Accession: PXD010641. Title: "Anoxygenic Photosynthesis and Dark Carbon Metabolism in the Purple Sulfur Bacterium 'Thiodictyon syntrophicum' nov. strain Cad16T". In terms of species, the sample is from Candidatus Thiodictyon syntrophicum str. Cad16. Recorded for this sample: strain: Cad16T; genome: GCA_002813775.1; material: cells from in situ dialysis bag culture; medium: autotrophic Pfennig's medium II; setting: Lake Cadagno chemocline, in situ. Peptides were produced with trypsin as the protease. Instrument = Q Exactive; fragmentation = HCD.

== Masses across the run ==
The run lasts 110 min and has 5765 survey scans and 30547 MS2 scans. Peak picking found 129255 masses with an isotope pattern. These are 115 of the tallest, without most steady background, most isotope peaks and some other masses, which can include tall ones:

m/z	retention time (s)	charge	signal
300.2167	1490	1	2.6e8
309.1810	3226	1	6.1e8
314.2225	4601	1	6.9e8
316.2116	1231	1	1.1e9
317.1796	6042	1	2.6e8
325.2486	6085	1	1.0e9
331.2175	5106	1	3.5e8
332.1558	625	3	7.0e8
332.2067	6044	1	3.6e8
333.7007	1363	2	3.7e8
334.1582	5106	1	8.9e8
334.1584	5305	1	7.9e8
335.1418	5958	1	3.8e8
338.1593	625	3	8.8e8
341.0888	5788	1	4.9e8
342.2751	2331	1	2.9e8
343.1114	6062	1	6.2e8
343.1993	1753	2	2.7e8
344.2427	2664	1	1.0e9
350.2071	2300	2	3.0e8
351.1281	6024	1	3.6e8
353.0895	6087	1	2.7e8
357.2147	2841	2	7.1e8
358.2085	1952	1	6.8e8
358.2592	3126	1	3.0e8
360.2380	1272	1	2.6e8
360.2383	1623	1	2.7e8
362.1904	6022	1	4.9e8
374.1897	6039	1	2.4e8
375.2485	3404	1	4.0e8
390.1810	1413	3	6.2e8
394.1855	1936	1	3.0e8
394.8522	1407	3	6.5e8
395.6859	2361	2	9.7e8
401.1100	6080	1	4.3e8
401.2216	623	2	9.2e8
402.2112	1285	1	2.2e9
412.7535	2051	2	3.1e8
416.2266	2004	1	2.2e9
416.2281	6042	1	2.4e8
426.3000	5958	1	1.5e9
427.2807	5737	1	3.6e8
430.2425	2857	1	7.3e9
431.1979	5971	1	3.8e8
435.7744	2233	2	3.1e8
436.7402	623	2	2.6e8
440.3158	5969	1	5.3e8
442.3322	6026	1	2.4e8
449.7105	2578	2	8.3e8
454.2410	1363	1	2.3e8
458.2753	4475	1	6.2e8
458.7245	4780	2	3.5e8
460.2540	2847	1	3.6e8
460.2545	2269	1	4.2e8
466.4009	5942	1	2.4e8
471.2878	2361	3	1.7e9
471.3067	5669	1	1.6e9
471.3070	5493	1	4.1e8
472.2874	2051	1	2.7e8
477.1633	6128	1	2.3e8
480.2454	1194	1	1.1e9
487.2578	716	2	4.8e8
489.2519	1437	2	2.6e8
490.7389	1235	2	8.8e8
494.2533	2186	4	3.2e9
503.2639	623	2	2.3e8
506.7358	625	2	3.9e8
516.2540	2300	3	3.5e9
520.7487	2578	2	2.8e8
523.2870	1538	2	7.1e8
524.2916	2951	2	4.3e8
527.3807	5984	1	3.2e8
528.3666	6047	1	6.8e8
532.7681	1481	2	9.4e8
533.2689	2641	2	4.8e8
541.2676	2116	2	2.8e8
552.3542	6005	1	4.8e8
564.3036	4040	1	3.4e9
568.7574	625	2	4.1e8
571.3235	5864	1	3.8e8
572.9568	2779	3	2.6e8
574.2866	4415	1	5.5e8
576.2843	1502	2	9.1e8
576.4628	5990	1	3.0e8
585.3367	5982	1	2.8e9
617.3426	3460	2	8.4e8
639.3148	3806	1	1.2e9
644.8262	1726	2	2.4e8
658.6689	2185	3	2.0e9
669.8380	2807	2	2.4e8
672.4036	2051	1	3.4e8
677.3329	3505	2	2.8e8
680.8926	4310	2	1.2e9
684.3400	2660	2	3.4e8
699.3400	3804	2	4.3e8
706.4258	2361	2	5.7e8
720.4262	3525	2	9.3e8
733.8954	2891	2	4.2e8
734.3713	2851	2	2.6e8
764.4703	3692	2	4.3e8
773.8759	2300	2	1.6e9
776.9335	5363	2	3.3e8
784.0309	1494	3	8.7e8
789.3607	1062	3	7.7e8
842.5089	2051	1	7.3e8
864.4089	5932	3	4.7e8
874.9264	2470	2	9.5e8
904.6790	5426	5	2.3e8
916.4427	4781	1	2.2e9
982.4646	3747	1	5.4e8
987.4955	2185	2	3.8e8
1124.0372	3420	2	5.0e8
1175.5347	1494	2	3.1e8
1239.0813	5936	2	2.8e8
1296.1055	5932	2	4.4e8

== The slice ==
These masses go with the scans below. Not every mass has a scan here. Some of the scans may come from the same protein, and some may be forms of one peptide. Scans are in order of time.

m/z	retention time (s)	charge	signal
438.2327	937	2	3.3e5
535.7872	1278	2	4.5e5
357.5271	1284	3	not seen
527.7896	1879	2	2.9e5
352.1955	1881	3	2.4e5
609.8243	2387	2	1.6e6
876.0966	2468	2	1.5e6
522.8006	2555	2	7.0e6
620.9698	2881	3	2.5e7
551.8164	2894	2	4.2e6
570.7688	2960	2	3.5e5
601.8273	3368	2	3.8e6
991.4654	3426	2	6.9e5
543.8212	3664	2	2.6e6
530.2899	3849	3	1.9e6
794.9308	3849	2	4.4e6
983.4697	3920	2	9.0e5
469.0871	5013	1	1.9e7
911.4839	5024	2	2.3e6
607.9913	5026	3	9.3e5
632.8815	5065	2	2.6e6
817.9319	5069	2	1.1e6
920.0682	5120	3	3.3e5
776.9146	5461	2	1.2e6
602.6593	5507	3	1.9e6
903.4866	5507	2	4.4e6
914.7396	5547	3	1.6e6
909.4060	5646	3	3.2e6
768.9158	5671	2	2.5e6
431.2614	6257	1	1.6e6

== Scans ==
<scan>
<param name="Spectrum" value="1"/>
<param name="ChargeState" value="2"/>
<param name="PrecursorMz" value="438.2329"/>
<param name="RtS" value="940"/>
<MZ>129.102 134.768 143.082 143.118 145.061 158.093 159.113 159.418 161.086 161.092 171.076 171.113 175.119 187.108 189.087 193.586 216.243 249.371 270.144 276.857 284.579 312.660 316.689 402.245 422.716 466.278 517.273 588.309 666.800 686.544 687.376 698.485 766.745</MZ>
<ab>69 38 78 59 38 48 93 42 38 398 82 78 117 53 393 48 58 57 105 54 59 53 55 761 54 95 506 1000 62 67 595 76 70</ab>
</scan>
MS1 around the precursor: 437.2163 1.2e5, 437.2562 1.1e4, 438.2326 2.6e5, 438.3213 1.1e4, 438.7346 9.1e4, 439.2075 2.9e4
Best candidate: TSVADGVAR (prob. 99%)
Peak labels: {"588.309": "y6", "402.245": "y4", "687.376": "y7", "517.273": "y5", "161.092": "a2", "189.087": "b2", "175.119": "y1", "270.144": "b3-H2O", "159.113": "internal SV-CO", "171.076": "b2-H2O", "171.113": "internal VA", "143.118": "internal VA-CO", "187.108": "internal SV", "158.093": "y1-NH3"}

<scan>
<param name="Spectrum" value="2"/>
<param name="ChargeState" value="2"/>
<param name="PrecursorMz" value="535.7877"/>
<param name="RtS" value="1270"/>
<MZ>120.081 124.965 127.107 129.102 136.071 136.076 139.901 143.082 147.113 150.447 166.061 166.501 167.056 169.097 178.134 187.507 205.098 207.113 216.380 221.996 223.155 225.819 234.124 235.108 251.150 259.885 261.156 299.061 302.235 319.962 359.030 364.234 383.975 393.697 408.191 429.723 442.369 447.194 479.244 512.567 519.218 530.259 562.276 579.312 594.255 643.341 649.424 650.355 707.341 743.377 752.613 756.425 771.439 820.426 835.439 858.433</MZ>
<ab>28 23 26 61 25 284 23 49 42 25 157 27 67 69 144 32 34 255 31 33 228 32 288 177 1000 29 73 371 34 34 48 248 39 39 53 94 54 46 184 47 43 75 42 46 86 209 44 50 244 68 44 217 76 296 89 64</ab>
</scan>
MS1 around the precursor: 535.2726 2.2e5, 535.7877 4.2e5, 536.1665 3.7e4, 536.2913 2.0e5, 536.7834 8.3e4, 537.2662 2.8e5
Best candidate: LHILGEM(ox)NK (prob. 99%)
Peak labels: {"251.150": "b2", "820.426": "y7", "364.234": "b3", "707.341": "y6", "223.155": "a2", "756.425": "y7-CH4SO", "643.341": "y6-CH4SO", "479.244": "y8^2+", "594.255": "y5", "530.259": "y5-CH4SO", "261.156": "y2", "129.102": "y1-H2O", "408.191": "y3", "447.194": "internal LGEM(ox)", "519.218": "y4-H2O", "147.113": "y1"}

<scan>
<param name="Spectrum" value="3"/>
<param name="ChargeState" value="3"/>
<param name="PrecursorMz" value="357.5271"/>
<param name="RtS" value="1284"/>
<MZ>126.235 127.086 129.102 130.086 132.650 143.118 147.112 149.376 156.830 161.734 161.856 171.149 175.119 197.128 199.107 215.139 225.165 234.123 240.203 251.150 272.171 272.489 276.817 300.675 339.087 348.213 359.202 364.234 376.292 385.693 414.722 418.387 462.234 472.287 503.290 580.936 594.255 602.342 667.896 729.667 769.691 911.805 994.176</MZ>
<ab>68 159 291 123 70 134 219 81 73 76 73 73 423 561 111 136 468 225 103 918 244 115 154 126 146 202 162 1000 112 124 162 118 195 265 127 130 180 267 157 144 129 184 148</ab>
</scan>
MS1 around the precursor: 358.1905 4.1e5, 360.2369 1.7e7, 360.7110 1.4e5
Same neutral mass as scan 2, at another charge and at about the same time. The peaks in common include that scan's b2, b3, y1 and y5.
Best candidate: LHILGEM(ox)NK (prob. 95%)
Peak labels: {"364.234": "b3", "251.150": "b2", "129.102": "y1-H2O", "147.112": "y1", "594.255": "y5", "130.086": "y1-NH3"}

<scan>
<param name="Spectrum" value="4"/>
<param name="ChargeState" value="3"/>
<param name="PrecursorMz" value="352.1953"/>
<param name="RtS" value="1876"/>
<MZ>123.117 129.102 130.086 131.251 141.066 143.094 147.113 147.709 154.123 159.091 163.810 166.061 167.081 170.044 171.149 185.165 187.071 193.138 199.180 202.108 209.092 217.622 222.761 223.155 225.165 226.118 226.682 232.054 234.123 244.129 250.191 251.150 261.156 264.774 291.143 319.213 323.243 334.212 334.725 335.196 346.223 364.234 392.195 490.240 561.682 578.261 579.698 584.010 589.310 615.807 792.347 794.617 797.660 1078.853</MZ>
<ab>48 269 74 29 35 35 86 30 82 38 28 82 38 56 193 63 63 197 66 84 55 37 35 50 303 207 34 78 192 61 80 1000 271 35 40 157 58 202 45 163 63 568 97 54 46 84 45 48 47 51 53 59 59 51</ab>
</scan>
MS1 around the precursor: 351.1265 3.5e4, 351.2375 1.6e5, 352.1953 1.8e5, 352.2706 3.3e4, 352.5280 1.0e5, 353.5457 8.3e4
Compared with scan 3, this peptide measures about 16.00 Da lighter. Recurring here: scan 3's b2, b3 and y1. Moved by the same mass: scan 3's y5 to 578.261.
Best candidate: LHILGEMNK (prob. 99%)
Peak labels: {"251.150": "b2", "364.234": "b3", "261.156": "y2", "129.102": "y1-H2O", "392.195": "y3", "147.113": "y1", "578.261": "y5", "130.086": "y1-NH3", "346.223": "b3-H2O", "244.129": "y2-NH3", "223.155": "a2"}

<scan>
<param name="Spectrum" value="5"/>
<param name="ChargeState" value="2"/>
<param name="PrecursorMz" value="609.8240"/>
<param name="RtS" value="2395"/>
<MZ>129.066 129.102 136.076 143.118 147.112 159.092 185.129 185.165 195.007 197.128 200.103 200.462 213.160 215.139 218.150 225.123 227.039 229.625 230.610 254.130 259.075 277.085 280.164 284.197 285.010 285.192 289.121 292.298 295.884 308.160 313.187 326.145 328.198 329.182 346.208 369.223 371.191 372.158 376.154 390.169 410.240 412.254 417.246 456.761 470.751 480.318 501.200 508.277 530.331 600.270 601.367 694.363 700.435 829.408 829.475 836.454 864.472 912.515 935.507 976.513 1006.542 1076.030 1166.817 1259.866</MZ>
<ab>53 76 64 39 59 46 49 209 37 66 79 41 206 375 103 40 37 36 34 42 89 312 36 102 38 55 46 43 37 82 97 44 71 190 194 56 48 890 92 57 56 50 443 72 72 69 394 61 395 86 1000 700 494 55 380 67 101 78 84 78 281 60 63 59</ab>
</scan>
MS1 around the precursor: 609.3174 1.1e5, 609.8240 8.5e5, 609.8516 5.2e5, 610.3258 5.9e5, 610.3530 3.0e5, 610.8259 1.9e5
Best candidate: EIM(ox)EVALAQAK (prob. 99%)
Peak labels: {"601.367": "y6", "372.158": "b3-H2O", "700.435": "y7", "417.246": "y4", "530.331": "y5", "501.200": "b4-H2O", "829.475": "y8", "215.139": "a2", "277.085": "internal M(ox)E", "346.208": "y3", "329.182": "y3-NH3", "218.150": "y2", "313.187": "internal LAQ", "376.154": "internal M(ox)EV", "259.075": "internal M(ox)E-H2O", "600.270": "b5-H2O", "200.103": "internal AQ", "976.513": "y9", "912.515": "y9-CH4SO", "129.102": "y1-H2O", "328.198": "y3-H2O", "147.112": "y1", "390.169": "b3", "185.129": "internal AL", "225.123": "b2-H2O"}
Likely co-fragmented peptide: LVAAGIPNNPPR/2 at m/z 609.85, with b2 213.160, b3 284.197, y3 369.223, b5 412.254, y6 694.363, y8 864.472, y9 935.507, y10 1006.542

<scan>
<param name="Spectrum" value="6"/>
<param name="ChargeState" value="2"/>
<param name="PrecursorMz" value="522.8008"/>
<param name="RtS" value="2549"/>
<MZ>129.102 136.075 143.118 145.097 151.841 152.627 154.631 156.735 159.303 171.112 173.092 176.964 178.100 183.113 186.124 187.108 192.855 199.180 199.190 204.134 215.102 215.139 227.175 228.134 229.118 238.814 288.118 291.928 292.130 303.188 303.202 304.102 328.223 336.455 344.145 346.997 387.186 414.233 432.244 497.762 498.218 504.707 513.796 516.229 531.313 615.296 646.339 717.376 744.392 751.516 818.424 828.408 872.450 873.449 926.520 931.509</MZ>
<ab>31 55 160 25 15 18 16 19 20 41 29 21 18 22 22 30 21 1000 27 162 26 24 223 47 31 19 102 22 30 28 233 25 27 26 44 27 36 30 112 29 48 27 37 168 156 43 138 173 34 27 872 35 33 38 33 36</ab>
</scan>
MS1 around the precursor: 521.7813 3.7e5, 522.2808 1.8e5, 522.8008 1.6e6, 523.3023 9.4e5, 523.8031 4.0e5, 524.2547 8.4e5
Best candidate: LITADVEVGK (prob. 99%)
Peak labels: {"199.180": "a2", "818.424": "y8", "303.202": "y3", "227.175": "b2", "717.376": "y7", "204.134": "y2", "531.313": "y5", "646.339": "y6", "432.244": "y4", "288.118": "internal TAD", "344.145": "internal DVE", "513.796": "prec-H2O^2+", "931.509": "y9", "387.186": "internal TADV", "229.118": "internal VE", "129.102": "y1-H2O", "187.108": "y2-NH3", "414.233": "y4-H2O", "173.092": "internal TA", "328.223": "b3", "215.102": "internal DV", "145.097": "internal TA-CO", "215.139": "internal IT", "186.124": "y2-H2O"}

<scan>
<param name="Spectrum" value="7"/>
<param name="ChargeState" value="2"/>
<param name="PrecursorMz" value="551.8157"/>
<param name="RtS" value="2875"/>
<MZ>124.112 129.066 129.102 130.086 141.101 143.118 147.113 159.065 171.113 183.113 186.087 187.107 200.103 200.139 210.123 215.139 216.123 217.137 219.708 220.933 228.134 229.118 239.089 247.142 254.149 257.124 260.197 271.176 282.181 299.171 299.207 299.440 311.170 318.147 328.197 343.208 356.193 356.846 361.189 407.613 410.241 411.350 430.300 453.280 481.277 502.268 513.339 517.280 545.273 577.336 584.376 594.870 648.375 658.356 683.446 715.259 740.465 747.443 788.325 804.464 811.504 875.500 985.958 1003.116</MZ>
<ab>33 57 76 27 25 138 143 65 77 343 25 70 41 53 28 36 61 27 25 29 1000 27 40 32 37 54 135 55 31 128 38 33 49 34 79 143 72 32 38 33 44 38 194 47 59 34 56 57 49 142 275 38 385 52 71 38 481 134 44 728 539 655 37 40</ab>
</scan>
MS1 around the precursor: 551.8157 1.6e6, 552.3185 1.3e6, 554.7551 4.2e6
Best candidate: GAVAGVAM(ox)GLIK (prob. 90%)
Peak labels: {"228.134": "b3", "804.464": "y8", "875.500": "y9", "811.504": "y9-CH4SO", "740.465": "y8-CH4SO", "648.375": "y6", "584.376": "y6-CH4SO", "430.300": "y4", "147.113": "y1", "577.336": "y5", "143.118": "internal AV-CO", "260.197": "y2", "747.443": "y7", "299.171": "b4", "328.197": "a5", "171.113": "internal AV", "129.102": "y1-H2O", "356.193": "b5", "683.446": "y7-CH4SO", "129.066": "b2", "513.339": "y5-CH4SO", "271.176": "a4", "200.139": "a3", "318.147": "internal VAM(ox)", "210.123": "b3-H2O", "130.086": "y1-NH3"}

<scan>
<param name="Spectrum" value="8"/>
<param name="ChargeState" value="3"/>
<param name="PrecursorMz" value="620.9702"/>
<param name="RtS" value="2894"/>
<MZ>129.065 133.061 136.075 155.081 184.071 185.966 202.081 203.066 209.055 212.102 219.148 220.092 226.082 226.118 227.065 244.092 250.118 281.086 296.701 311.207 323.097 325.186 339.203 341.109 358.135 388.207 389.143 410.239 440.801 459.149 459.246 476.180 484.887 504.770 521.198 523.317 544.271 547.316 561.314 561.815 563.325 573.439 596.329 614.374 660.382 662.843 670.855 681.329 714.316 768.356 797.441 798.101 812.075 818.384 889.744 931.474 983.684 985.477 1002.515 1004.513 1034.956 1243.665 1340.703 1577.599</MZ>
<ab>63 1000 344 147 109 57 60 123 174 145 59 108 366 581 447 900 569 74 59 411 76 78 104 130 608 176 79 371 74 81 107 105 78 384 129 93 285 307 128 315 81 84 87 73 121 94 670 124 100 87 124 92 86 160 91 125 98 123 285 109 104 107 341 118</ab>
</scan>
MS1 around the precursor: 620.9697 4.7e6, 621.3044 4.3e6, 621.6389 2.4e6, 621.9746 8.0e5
Best candidate: no reliable match

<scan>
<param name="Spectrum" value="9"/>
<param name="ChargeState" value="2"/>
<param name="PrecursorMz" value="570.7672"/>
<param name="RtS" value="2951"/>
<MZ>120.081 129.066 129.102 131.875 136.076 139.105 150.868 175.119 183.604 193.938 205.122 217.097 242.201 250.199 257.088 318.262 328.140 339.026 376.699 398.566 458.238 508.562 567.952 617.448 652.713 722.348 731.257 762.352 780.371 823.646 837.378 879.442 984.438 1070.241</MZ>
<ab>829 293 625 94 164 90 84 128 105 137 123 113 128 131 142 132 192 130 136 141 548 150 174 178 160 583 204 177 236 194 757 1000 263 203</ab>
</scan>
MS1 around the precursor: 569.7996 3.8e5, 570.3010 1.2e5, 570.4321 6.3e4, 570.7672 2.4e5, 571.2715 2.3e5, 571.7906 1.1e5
Best candidate: GVFDTYGPER (prob. 70%); else something else (prob. 30%)
Peak labels: {"120.081": "immonium F", "837.378": "b8", "129.102": "a2", "722.348": "y6", "458.238": "y4", "984.438": "y8", "136.076": "immonium Y", "175.119": "y1"}

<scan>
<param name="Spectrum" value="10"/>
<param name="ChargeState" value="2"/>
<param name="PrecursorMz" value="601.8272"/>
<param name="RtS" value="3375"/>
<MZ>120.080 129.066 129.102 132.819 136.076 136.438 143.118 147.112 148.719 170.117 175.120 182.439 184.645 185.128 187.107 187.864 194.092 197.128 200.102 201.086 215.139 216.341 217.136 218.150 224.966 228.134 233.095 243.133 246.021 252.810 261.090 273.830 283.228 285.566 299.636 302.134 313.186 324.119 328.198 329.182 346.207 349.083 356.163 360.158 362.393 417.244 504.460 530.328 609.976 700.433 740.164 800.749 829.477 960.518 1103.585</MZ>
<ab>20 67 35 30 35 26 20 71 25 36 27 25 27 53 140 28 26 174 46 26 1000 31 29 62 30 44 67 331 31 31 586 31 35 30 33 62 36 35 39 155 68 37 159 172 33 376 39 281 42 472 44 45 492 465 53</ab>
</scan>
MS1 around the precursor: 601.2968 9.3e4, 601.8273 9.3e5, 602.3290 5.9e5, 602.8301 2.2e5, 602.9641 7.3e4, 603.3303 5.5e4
Compared with scan 5, the neutral mass is about 15.99 Da lighter. The peaks in common include scan 5's y1, y2, y3, y4, y5, y7 and y8. Shifted by that mass: scan 5's y9 to 960.518.
Best candidate: EIMEVALAQAK (prob. 99%)
Peak labels: {"215.139": "a2", "261.090": "internal ME", "829.477": "y8", "700.433": "y7", "960.518": "y9", "417.244": "y4", "243.133": "b2", "530.328": "y5", "360.158": "internal MEV", "356.163": "b3-H2O", "329.182": "y3-NH3", "147.112": "y1", "346.207": "y3", "233.095": "internal ME-CO", "218.150": "y2", "185.128": "internal AL", "200.102": "internal AQ", "328.198": "y3-H2O", "313.186": "internal LAQ", "129.102": "y1-H2O"}

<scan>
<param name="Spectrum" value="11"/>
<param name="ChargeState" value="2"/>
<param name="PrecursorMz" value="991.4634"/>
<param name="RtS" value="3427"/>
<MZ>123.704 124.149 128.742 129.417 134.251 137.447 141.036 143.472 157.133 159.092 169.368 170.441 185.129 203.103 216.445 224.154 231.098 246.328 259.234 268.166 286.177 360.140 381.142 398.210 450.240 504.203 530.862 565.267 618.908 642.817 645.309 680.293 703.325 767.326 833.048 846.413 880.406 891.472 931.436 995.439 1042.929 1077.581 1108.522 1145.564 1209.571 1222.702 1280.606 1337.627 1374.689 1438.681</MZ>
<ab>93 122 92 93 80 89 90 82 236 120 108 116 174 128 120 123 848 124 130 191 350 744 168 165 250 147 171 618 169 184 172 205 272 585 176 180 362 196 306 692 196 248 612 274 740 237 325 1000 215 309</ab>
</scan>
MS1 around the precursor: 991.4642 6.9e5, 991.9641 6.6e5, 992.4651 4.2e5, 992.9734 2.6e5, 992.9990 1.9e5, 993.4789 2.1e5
Best candidate: AITEETGATIDISDDGM(ox)VK (prob. 99%)
Peak labels: {"1337.627": "y13", "231.098": "internal TE", "360.140": "internal TEE", "1209.571": "y11", "995.439": "y9", "565.267": "y5", "1108.522": "y10", "767.326": "y7", "880.406": "y8", "286.177": "b3", "1280.606": "y12", "1438.681": "y14", "931.436": "y9-CH4SO", "1145.564": "y11-CH4SO", "703.325": "y7-CH4SO", "450.240": "y4", "157.133": "a2", "680.293": "y6", "268.166": "b3-H2O", "185.129": "b2", "645.309": "b6", "203.103": "internal TE-CO"}

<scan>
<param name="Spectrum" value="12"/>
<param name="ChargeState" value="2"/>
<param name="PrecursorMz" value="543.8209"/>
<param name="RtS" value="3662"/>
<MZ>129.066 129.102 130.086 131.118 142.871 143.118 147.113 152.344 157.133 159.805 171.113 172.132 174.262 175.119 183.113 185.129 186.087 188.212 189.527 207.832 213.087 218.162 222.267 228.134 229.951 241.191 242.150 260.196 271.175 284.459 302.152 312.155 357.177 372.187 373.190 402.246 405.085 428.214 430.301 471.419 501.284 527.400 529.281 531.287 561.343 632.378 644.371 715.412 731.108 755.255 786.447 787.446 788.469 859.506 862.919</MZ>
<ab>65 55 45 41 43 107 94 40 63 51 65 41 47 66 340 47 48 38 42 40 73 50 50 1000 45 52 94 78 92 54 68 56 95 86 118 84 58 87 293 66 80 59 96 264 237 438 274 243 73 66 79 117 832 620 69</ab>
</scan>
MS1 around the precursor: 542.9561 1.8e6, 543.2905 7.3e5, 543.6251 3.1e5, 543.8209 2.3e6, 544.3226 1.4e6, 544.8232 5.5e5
Against scan 7, this peptide measures about 15.99 Da lighter. The peaks in common include scan 7's b2, b3, y1, y2 and y4. Shifted by that mass: scan 7's y5 to 561.343, y6 to 632.378, y8 to 788.469, y9 to 859.506.
Best candidate: GAVAGVAMGLIK (prob. 99%)
Peak labels: {"228.134": "b3", "788.469": "y8", "859.506": "y9", "632.378": "y6", "430.301": "y4", "561.343": "y5", "373.190": "internal AMGL", "143.118": "internal AV-CO", "147.113": "y1", "260.196": "y2", "302.152": "internal VAM", "129.066": "b2", "171.113": "internal AV", "129.102": "y1-H2O", "130.086": "y1-NH3"}
Likely co-fragmented peptide: LQDAPDVTAAIEVQR/3 at m/z 542.62, with y1 175.119, b2 242.150, b3 357.177, y3 402.246, b4 428.214, y4 531.287, y5 644.371, y6 715.412, y7 786.447

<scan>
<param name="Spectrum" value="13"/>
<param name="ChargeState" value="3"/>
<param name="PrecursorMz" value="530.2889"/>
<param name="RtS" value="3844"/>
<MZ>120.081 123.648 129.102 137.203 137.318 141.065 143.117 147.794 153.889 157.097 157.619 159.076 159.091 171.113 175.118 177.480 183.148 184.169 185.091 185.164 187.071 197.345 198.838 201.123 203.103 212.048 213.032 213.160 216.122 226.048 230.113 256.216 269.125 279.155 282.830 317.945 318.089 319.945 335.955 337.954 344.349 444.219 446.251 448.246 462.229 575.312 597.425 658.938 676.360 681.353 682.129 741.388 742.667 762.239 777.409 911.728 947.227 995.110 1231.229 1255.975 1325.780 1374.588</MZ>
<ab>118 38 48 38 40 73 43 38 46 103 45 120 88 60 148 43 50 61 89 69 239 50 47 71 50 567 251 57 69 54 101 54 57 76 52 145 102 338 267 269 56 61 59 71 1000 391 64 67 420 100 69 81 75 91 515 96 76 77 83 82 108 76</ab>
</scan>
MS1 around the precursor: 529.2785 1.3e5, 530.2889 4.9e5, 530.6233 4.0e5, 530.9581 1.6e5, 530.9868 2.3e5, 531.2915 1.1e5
Best candidate: GETQALVITTLGTER (prob. 90%)
Peak labels: {"462.229": "y4", "777.409": "y7", "676.360": "y6", "575.312": "y5", "187.071": "b2", "175.118": "y1", "159.076": "a2", "681.353": "b7-H2O", "279.155": "y5-H2O^2+", "444.219": "y4-H2O"}

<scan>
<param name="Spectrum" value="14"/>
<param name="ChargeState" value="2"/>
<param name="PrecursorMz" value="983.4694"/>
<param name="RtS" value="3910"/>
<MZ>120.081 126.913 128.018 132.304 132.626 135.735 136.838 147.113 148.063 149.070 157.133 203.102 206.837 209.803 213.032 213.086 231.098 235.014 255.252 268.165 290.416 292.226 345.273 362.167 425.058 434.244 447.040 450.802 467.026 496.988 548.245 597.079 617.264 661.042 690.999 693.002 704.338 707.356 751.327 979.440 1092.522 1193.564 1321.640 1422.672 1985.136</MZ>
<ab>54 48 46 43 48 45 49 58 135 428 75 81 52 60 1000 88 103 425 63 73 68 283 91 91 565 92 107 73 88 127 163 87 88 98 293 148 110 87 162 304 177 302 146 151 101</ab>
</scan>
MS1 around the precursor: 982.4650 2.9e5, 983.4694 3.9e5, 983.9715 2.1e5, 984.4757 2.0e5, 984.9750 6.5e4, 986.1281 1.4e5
Relative to scan 11, the neutral mass is about 15.99 Da lighter. Shifted by that mass: scan 11's y4 to 434.244, y7 to 751.327, y9 to 979.440, y10 to 1092.522, y11 to 1193.564.
Best candidate: AITEETGATIDISDDGMVK (prob. 90%)
Peak labels: {"979.440": "y9", "1193.564": "y11", "1092.522": "y10", "751.327": "y7", "1422.672": "y14", "1321.640": "y13", "434.244": "y4", "157.133": "a2", "268.165": "b3-H2O", "147.113": "y1"}

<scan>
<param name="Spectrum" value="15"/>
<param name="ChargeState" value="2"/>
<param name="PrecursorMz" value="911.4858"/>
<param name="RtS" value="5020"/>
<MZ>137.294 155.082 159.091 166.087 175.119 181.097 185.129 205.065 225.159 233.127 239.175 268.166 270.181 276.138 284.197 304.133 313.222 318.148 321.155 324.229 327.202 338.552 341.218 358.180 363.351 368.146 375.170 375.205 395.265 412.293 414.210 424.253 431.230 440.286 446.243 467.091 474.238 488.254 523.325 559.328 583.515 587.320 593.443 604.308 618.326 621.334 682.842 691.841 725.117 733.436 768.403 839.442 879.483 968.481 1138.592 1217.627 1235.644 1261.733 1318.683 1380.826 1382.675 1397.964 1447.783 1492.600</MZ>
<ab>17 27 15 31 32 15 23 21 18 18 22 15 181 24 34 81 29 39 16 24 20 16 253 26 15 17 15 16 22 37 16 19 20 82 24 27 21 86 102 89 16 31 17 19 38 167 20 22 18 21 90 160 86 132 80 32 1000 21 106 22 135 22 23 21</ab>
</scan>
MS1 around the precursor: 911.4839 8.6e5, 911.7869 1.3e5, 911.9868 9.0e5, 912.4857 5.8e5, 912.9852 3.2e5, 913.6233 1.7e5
Best candidate: GVLAVM(ox)PGIEAFPYSVR (prob. 99%)
Peak labels: {"1235.644": "y11", "341.218": "b4", "270.181": "b3", "621.334": "y5", "839.442": "y7", "1382.675": "y12", "968.481": "y8", "1318.683": "y12-CH4SO", "523.325": "b6-CH4SO", "768.403": "y6", "559.328": "a6", "879.483": "prec-CH4SO^2+", "440.286": "b5", "1138.592": "y10", "318.148": "internal AVM(ox)", "618.326": "y11^2+", "412.293": "a5", "284.197": "internal VLA", "1217.627": "y11-H2O", "175.119": "y1", "587.320": "b6", "313.222": "a4", "155.082": "internal PG", "185.129": "internal LA", "691.841": "y12^2+", "682.842": "y12-H2O^2+", "431.230": "internal LAVM(ox)", "604.308": "y5-NH3", "268.166": "internal PGI"}

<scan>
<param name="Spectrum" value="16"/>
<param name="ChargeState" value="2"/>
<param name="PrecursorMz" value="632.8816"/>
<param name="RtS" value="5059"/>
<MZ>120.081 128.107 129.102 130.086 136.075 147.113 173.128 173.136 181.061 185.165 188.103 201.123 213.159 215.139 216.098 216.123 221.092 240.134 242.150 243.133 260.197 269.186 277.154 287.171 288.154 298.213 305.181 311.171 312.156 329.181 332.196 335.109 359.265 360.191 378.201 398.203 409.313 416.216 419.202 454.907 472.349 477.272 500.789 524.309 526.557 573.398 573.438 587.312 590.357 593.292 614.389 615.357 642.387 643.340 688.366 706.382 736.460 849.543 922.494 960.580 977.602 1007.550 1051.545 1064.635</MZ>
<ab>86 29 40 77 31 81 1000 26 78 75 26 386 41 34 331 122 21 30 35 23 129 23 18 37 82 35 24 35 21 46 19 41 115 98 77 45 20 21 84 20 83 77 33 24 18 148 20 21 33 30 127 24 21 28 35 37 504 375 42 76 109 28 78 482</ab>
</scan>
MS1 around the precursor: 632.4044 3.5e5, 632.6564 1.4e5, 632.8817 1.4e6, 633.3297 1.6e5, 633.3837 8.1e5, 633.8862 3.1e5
Best candidate: SLSQLYTLVLK (prob. 99%)
Peak labels: {"173.128": "a2", "736.460": "y6", "1064.635": "y9", "201.123": "b2", "849.543": "y7", "216.098": "internal SQ", "573.398": "y5", "260.197": "y2", "359.265": "y3", "977.602": "y8", "360.191": "internal LYT-H2O", "472.349": "y4", "288.154": "b3", "147.113": "y1", "130.086": "y1-NH3", "477.272": "internal YTLV", "378.201": "internal LYT", "960.580": "y8-NH3", "185.165": "internal LV-CO", "329.181": "internal LSQ", "398.203": "b4-H2O", "213.159": "internal LV", "129.102": "y1-H2O", "242.150": "internal QL", "311.171": "internal LSQ-H2O", "215.139": "internal TL", "136.075": "immonium Y", "188.103": "internal SQ-CO", "524.309": "y9-NH3^2+", "416.216": "b4", "277.154": "internal LY"}

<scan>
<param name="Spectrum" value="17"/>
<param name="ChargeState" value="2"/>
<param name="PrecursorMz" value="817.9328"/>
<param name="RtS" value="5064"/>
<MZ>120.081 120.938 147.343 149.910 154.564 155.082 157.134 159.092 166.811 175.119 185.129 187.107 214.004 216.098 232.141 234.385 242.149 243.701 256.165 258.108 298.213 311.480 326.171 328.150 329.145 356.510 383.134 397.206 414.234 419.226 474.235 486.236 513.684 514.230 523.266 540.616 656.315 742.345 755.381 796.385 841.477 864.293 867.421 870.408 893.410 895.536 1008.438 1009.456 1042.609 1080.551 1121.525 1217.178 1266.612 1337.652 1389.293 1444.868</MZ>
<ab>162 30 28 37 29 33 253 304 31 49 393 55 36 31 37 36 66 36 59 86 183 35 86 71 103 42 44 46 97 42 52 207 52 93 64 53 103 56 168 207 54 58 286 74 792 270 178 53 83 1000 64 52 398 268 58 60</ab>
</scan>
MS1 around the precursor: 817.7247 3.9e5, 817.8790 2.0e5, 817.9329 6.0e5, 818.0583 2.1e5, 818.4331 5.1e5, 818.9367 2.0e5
Best candidate: AIIAGEPIDVFNYGR (prob. 99%)
Peak labels: {"1080.551": "y9", "1266.612": "y11", "185.129": "b2", "1337.652": "y12", "157.134": "a2", "298.213": "b3", "755.381": "y6", "120.081": "immonium F", "656.315": "y5", "258.108": "internal AGE", "326.171": "internal PID", "870.408": "y7", "242.149": "internal IAG", "175.119": "y1", "397.206": "internal GEPI", "232.141": "y2"}

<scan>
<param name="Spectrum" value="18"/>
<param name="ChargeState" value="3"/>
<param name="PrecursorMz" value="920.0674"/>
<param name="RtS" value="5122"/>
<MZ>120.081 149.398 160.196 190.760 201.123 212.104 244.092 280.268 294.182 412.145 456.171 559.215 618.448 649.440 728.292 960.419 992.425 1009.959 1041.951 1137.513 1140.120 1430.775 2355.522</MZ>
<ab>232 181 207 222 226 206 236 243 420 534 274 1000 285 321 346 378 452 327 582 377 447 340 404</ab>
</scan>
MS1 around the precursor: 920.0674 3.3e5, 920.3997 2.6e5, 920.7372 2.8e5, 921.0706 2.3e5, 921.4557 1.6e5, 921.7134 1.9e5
Best candidate: EGDQFVVLTDIM(ox)GDEDHLGDM(ox)DFK (prob. 60%); else something else (prob. 40%)
Peak labels: {"559.215": "b5-H2O", "1041.951": "y18^2+", "412.145": "b4-H2O", "992.425": "y17^2+", "294.182": "y2", "960.419": "y8-H2O", "728.292": "y6", "1009.959": "y18-CH4SO^2+", "244.092": "internal DQ", "120.081": "immonium F"}

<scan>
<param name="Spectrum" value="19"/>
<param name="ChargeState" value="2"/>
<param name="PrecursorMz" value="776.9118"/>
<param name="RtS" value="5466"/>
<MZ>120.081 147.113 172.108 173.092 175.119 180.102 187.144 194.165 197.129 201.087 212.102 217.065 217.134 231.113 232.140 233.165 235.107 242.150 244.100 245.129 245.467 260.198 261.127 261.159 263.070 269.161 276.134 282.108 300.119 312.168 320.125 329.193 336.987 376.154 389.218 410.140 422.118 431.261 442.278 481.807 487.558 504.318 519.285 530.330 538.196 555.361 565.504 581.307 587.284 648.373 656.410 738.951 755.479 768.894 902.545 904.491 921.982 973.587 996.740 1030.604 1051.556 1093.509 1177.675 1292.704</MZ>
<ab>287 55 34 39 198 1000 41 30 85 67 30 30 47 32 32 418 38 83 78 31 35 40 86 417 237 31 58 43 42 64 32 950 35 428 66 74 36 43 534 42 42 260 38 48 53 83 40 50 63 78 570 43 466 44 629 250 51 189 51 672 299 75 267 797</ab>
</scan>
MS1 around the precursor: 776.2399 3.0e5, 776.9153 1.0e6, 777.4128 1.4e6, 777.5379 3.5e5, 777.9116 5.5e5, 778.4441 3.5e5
Best candidate: IM(ox)DFGAFVTILPGR (prob. 99%)
Peak labels: {"329.193": "y3", "1292.704": "y12", "1030.604": "y10", "902.545": "y8", "656.410": "y6", "442.278": "y4", "755.479": "y7", "376.154": "b3", "120.081": "immonium F", "1177.675": "y11", "263.070": "internal M(ox)D", "175.119": "y1", "973.587": "y9", "261.127": "b2", "197.129": "b2-CH4SO", "555.361": "y5", "410.140": "internal M(ox)DF", "312.168": "y3-NH3", "587.284": "b6-CH4SO", "276.134": "internal FGA", "320.125": "internal DFG", "232.140": "y2"}

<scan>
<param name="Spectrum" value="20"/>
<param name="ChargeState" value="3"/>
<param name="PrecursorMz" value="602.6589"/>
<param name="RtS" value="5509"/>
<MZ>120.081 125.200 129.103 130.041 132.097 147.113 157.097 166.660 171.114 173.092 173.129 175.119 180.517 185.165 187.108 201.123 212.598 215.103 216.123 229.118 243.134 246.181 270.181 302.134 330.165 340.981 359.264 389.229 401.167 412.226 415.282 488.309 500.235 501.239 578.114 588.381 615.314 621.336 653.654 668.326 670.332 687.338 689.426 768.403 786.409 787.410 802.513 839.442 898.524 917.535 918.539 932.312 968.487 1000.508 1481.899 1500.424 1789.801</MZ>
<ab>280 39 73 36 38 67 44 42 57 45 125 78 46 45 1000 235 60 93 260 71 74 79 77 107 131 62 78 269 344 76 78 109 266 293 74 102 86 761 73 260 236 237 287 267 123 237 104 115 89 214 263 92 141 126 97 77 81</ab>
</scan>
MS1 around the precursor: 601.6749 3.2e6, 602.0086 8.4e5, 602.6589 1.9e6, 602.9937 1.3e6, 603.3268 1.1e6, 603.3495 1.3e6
Compared with scan 15, this peptide measures about 16.00 Da lighter. Shared peaks include that scan's b3, y1, y5, y6, y7 and y8.
Best candidate: GVLAVMPGIEAFPYSVR (prob. 90%)
Peak labels: {"621.336": "y5", "120.081": "immonium F", "768.403": "y6", "968.487": "y8", "839.442": "y7", "615.314": "internal PGIEAF", "175.119": "y1", "270.181": "b3", "129.103": "a2", "157.097": "b2"}

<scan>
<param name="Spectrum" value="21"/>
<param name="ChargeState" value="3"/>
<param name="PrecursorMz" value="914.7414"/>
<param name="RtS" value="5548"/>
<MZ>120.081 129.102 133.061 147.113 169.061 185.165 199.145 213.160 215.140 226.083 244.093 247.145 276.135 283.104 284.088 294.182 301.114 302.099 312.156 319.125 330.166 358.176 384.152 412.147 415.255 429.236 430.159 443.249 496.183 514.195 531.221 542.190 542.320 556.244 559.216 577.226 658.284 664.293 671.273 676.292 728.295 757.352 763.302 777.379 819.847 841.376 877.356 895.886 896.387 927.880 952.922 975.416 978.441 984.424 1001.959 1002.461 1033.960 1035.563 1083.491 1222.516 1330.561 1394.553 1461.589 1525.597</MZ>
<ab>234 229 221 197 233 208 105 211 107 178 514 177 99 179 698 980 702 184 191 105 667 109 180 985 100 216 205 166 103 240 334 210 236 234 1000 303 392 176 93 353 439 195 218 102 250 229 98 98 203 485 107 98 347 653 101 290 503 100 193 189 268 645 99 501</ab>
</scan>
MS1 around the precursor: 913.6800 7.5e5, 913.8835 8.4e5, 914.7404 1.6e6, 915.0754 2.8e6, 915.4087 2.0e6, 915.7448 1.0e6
Best candidate: EGDQFVVLTDIMGDEDHLGDM(ox)DFK (prob. 90%)
Peak labels: {"559.216": "b5-H2O", "412.147": "b4-H2O", "294.182": "y2", "301.114": "internal GDQ", "284.088": "b3-H2O", "330.166": "internal LTD", "984.424": "y17^2+", "1394.553": "y12", "244.093": "internal DQ", "1033.960": "y18^2+", "1525.597": "y13", "927.880": "y16^2+", "728.295": "y6", "658.284": "b6-H2O", "676.292": "b6", "978.441": "y8", "577.226": "b5", "1330.561": "y12-CH4SO", "819.847": "y14^2+", "556.244": "y4", "120.081": "immonium F", "169.061": "b2-H2O", "841.376": "y7", "129.102": "y1-H2O", "763.302": "y13^2+", "429.236": "internal VLTD", "213.160": "internal VL", "185.165": "internal VL-CO", "430.159": "b4", "896.387": "y16-CH4SO^2+ 13C", "147.113": "y1", "757.352": "b7-H2O", "1083.491": "y19^2+", "312.156": "internal LTD-H2O", "1222.516": "y10", "302.099": "b3", "247.145": "internal FV", "664.293": "y6-CH4SO", "443.249": "internal LTDI", "215.140": "internal LT", "199.145": "internal VV", "777.379": "y7-CH4SO", "1001.959": "y18-CH4SO^2+", "276.135": "internal QF", "1461.589": "y13-CH4SO", "895.886": "y16-CH4SO^2+", "877.356": "y15^2+", "975.416": "y17-H2O^2+", "671.273": "y5"}

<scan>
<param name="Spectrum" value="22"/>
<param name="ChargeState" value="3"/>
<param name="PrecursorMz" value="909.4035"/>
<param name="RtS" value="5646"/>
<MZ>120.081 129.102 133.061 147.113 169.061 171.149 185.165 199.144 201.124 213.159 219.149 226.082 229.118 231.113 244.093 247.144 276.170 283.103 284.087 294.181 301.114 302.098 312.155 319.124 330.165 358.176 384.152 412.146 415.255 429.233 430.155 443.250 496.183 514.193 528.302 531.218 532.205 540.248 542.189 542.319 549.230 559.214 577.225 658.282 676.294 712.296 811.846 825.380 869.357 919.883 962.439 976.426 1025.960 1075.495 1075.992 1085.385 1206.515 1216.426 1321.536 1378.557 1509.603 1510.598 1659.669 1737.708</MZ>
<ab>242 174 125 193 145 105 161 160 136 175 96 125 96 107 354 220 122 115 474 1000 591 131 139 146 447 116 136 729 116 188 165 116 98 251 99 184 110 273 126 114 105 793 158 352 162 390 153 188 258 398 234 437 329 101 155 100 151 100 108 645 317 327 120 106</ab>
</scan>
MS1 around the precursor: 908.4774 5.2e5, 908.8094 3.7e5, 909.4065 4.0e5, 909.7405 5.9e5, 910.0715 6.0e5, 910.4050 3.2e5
Compared with scan 21, this peptide measures about 16.01 Da lighter. The peaks in common include that scan's b3, b4, b5, b6, y1 and y2. Moved by the same mass: that scan's y6 to 712.296, y7 to 825.380, y8 to 962.439, y10 to 1206.515, y12 to 1378.557.
Best candidate: EGDQFVVLTDIMGDEDHLGDMDFK (prob. 99%)
Peak labels: {"294.181": "y2", "559.214": "b5-H2O", "412.146": "b4-H2O", "1378.557": "y12", "301.114": "internal GDQ", "284.087": "b3-H2O", "330.165": "internal LTD", "976.426": "y17^2+", "919.883": "y16^2+", "712.296": "y6", "244.093": "internal DQ", "658.282": "b6-H2O", "1025.960": "y18^2+", "1510.598": "y13 13C", "1509.603": "y13", "540.248": "y4", "869.357": "y15^2+", "120.081": "immonium F", "962.439": "y8", "247.144": "internal FV", "147.113": "y1", "429.233": "internal VLTD", "825.380": "y7", "213.159": "internal VL", "129.102": "y1-H2O", "430.155": "b4", "676.294": "b6", "185.165": "internal VL-CO", "199.144": "internal VV", "577.225": "b5", "1075.992": "y19^2+ 13C", "811.846": "y14^2+", "1206.515": "y10", "169.061": "b2-H2O", "312.155": "internal LTD-H2O", "201.124": "internal DI-CO", "302.098": "b3", "276.170": "y2-H2O", "443.250": "internal LTDI", "1321.536": "y11", "1737.708": "y15", "549.230": "a5", "171.149": "internal VV-CO", "1075.495": "y19^2+", "219.149": "internal FV-CO", "229.118": "internal DI"}

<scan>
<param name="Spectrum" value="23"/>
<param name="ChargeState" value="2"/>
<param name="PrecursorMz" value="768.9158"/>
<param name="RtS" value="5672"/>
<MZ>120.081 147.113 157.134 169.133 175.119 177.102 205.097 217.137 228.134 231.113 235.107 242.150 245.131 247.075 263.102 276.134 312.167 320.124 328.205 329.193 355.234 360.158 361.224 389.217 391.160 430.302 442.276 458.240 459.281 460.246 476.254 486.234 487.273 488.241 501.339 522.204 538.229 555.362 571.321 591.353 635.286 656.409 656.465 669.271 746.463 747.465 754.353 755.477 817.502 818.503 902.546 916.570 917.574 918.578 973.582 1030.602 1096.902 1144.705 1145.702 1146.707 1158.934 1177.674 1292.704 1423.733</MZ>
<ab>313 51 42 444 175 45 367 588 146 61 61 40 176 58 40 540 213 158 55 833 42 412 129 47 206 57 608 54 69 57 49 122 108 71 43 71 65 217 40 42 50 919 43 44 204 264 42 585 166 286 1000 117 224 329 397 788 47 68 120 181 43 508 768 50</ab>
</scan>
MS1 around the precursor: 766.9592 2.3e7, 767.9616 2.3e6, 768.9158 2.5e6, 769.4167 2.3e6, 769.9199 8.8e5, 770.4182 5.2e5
Relative to scan 19, the neutral mass is about 15.99 Da lighter. The peaks in common include scan 19's y5, y6, y7, y8, y9, y10, y11 and y12. Moved by the same mass: that scan's b2 to 245.131, b3 to 360.158.
Best candidate: IMDFGAFVTILPGR (prob. 99%)
Peak labels: {"902.546": "y8", "656.409": "y6", "329.193": "y3", "1030.602": "y10", "1292.704": "y12", "442.276": "y4", "217.137": "a2", "755.477": "y7", "276.134": "internal FGA", "1177.674": "y11", "360.158": "b3", "973.582": "y9", "205.097": "internal FG", "120.081": "immonium F", "555.362": "y5", "312.167": "y3-NH3", "391.160": "internal DFGA", "245.131": "b2", "175.119": "y1", "320.124": "internal DFG", "235.107": "internal DF-CO", "247.075": "internal MD", "1423.733": "y13", "635.286": "b6", "177.102": "internal FG-CO", "263.102": "internal DF"}

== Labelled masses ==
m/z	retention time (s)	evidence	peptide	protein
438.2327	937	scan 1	TSVADGVAR	Capsular biosynthesis protein CpsI (A0A2K8U473)
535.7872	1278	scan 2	LHILGEM(ox)NK	pnp
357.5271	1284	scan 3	LHILGEM(ox)NK	pnp
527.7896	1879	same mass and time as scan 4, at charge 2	LHILGEMNK	pnp
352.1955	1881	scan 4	LHILGEMNK	pnp
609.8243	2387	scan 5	EIM(ox)EVALAQAK	pnp
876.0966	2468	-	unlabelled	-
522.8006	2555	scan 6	LITADVEVGK	pnp
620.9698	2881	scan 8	unlabelled	-
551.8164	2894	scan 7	GAVAGVAM(ox)GLIK	pnp
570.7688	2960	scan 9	GVFDTYGPER (uncertain)	Capsular biosynthesis protein CpsI (A0A2K8U473), if the peptide is right
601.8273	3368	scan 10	EIMEVALAQAK	pnp
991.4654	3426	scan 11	AITEETGATIDISDDGM(ox)VK	pnp
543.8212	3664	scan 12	GAVAGVAMGLIK	pnp
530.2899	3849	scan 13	GETQALVITTLGTER	pnp
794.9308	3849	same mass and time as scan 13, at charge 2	GETQALVITTLGTER	pnp
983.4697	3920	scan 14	AITEETGATIDISDDGMVK	pnp
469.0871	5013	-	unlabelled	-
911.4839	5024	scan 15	GVLAVM(ox)PGIEAFPYSVR	pnp
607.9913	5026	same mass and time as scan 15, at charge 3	GVLAVM(ox)PGIEAFPYSVR	pnp
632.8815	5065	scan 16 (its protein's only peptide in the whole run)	SLSQLYTLVLK	Lysozyme inhibitor LprI-like N-terminal domain-containing protein (A0A2K8U495) (rests on one peptide)
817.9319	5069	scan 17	AIIAGEPIDVFNYGR	Capsular biosynthesis protein CpsI (A0A2K8U473)
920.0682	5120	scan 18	EGDQFVVLTDIM(ox)GDEDHLGDM(ox)DFK (uncertain)	pnp, if the peptide is right
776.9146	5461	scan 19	IM(ox)DFGAFVTILPGR	pnp
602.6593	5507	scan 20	GVLAVMPGIEAFPYSVR	pnp
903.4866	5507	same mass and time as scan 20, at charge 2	GVLAVMPGIEAFPYSVR	pnp
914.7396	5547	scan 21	EGDQFVVLTDIMGDEDHLGDM(ox)DFK	pnp
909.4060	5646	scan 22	EGDQFVVLTDIMGDEDHLGDMDFK	pnp
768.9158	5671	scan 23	IMDFGAFVTILPGR	pnp
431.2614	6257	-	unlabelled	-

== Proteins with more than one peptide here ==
- Scans 1 and 17: 2 peptides of Capsular biosynthesis protein CpsI (THSYN_01945, A0A2K8U473, Candidatus Thiodictyon). These scans cover residues 199-213 and 316-324 of its 335 residues. Scan 9 may belong here too.
- Scans 2, 3, 4, 5, 6, 7, 10, 11, 12, 13, 14, 15, 19, 20, 21, 22 and 23: 9 peptides of Polyribonucleotide nucleotidyltransferase (pnp, A0A2K8U6C0, Candidatus Thiodictyon). These scans cover residues 349-363, 413-429, 462-497, 520-530, 534-542, 581-599, 617-626 and 635-648 of its 699 residues. Scan 18 may belong here too.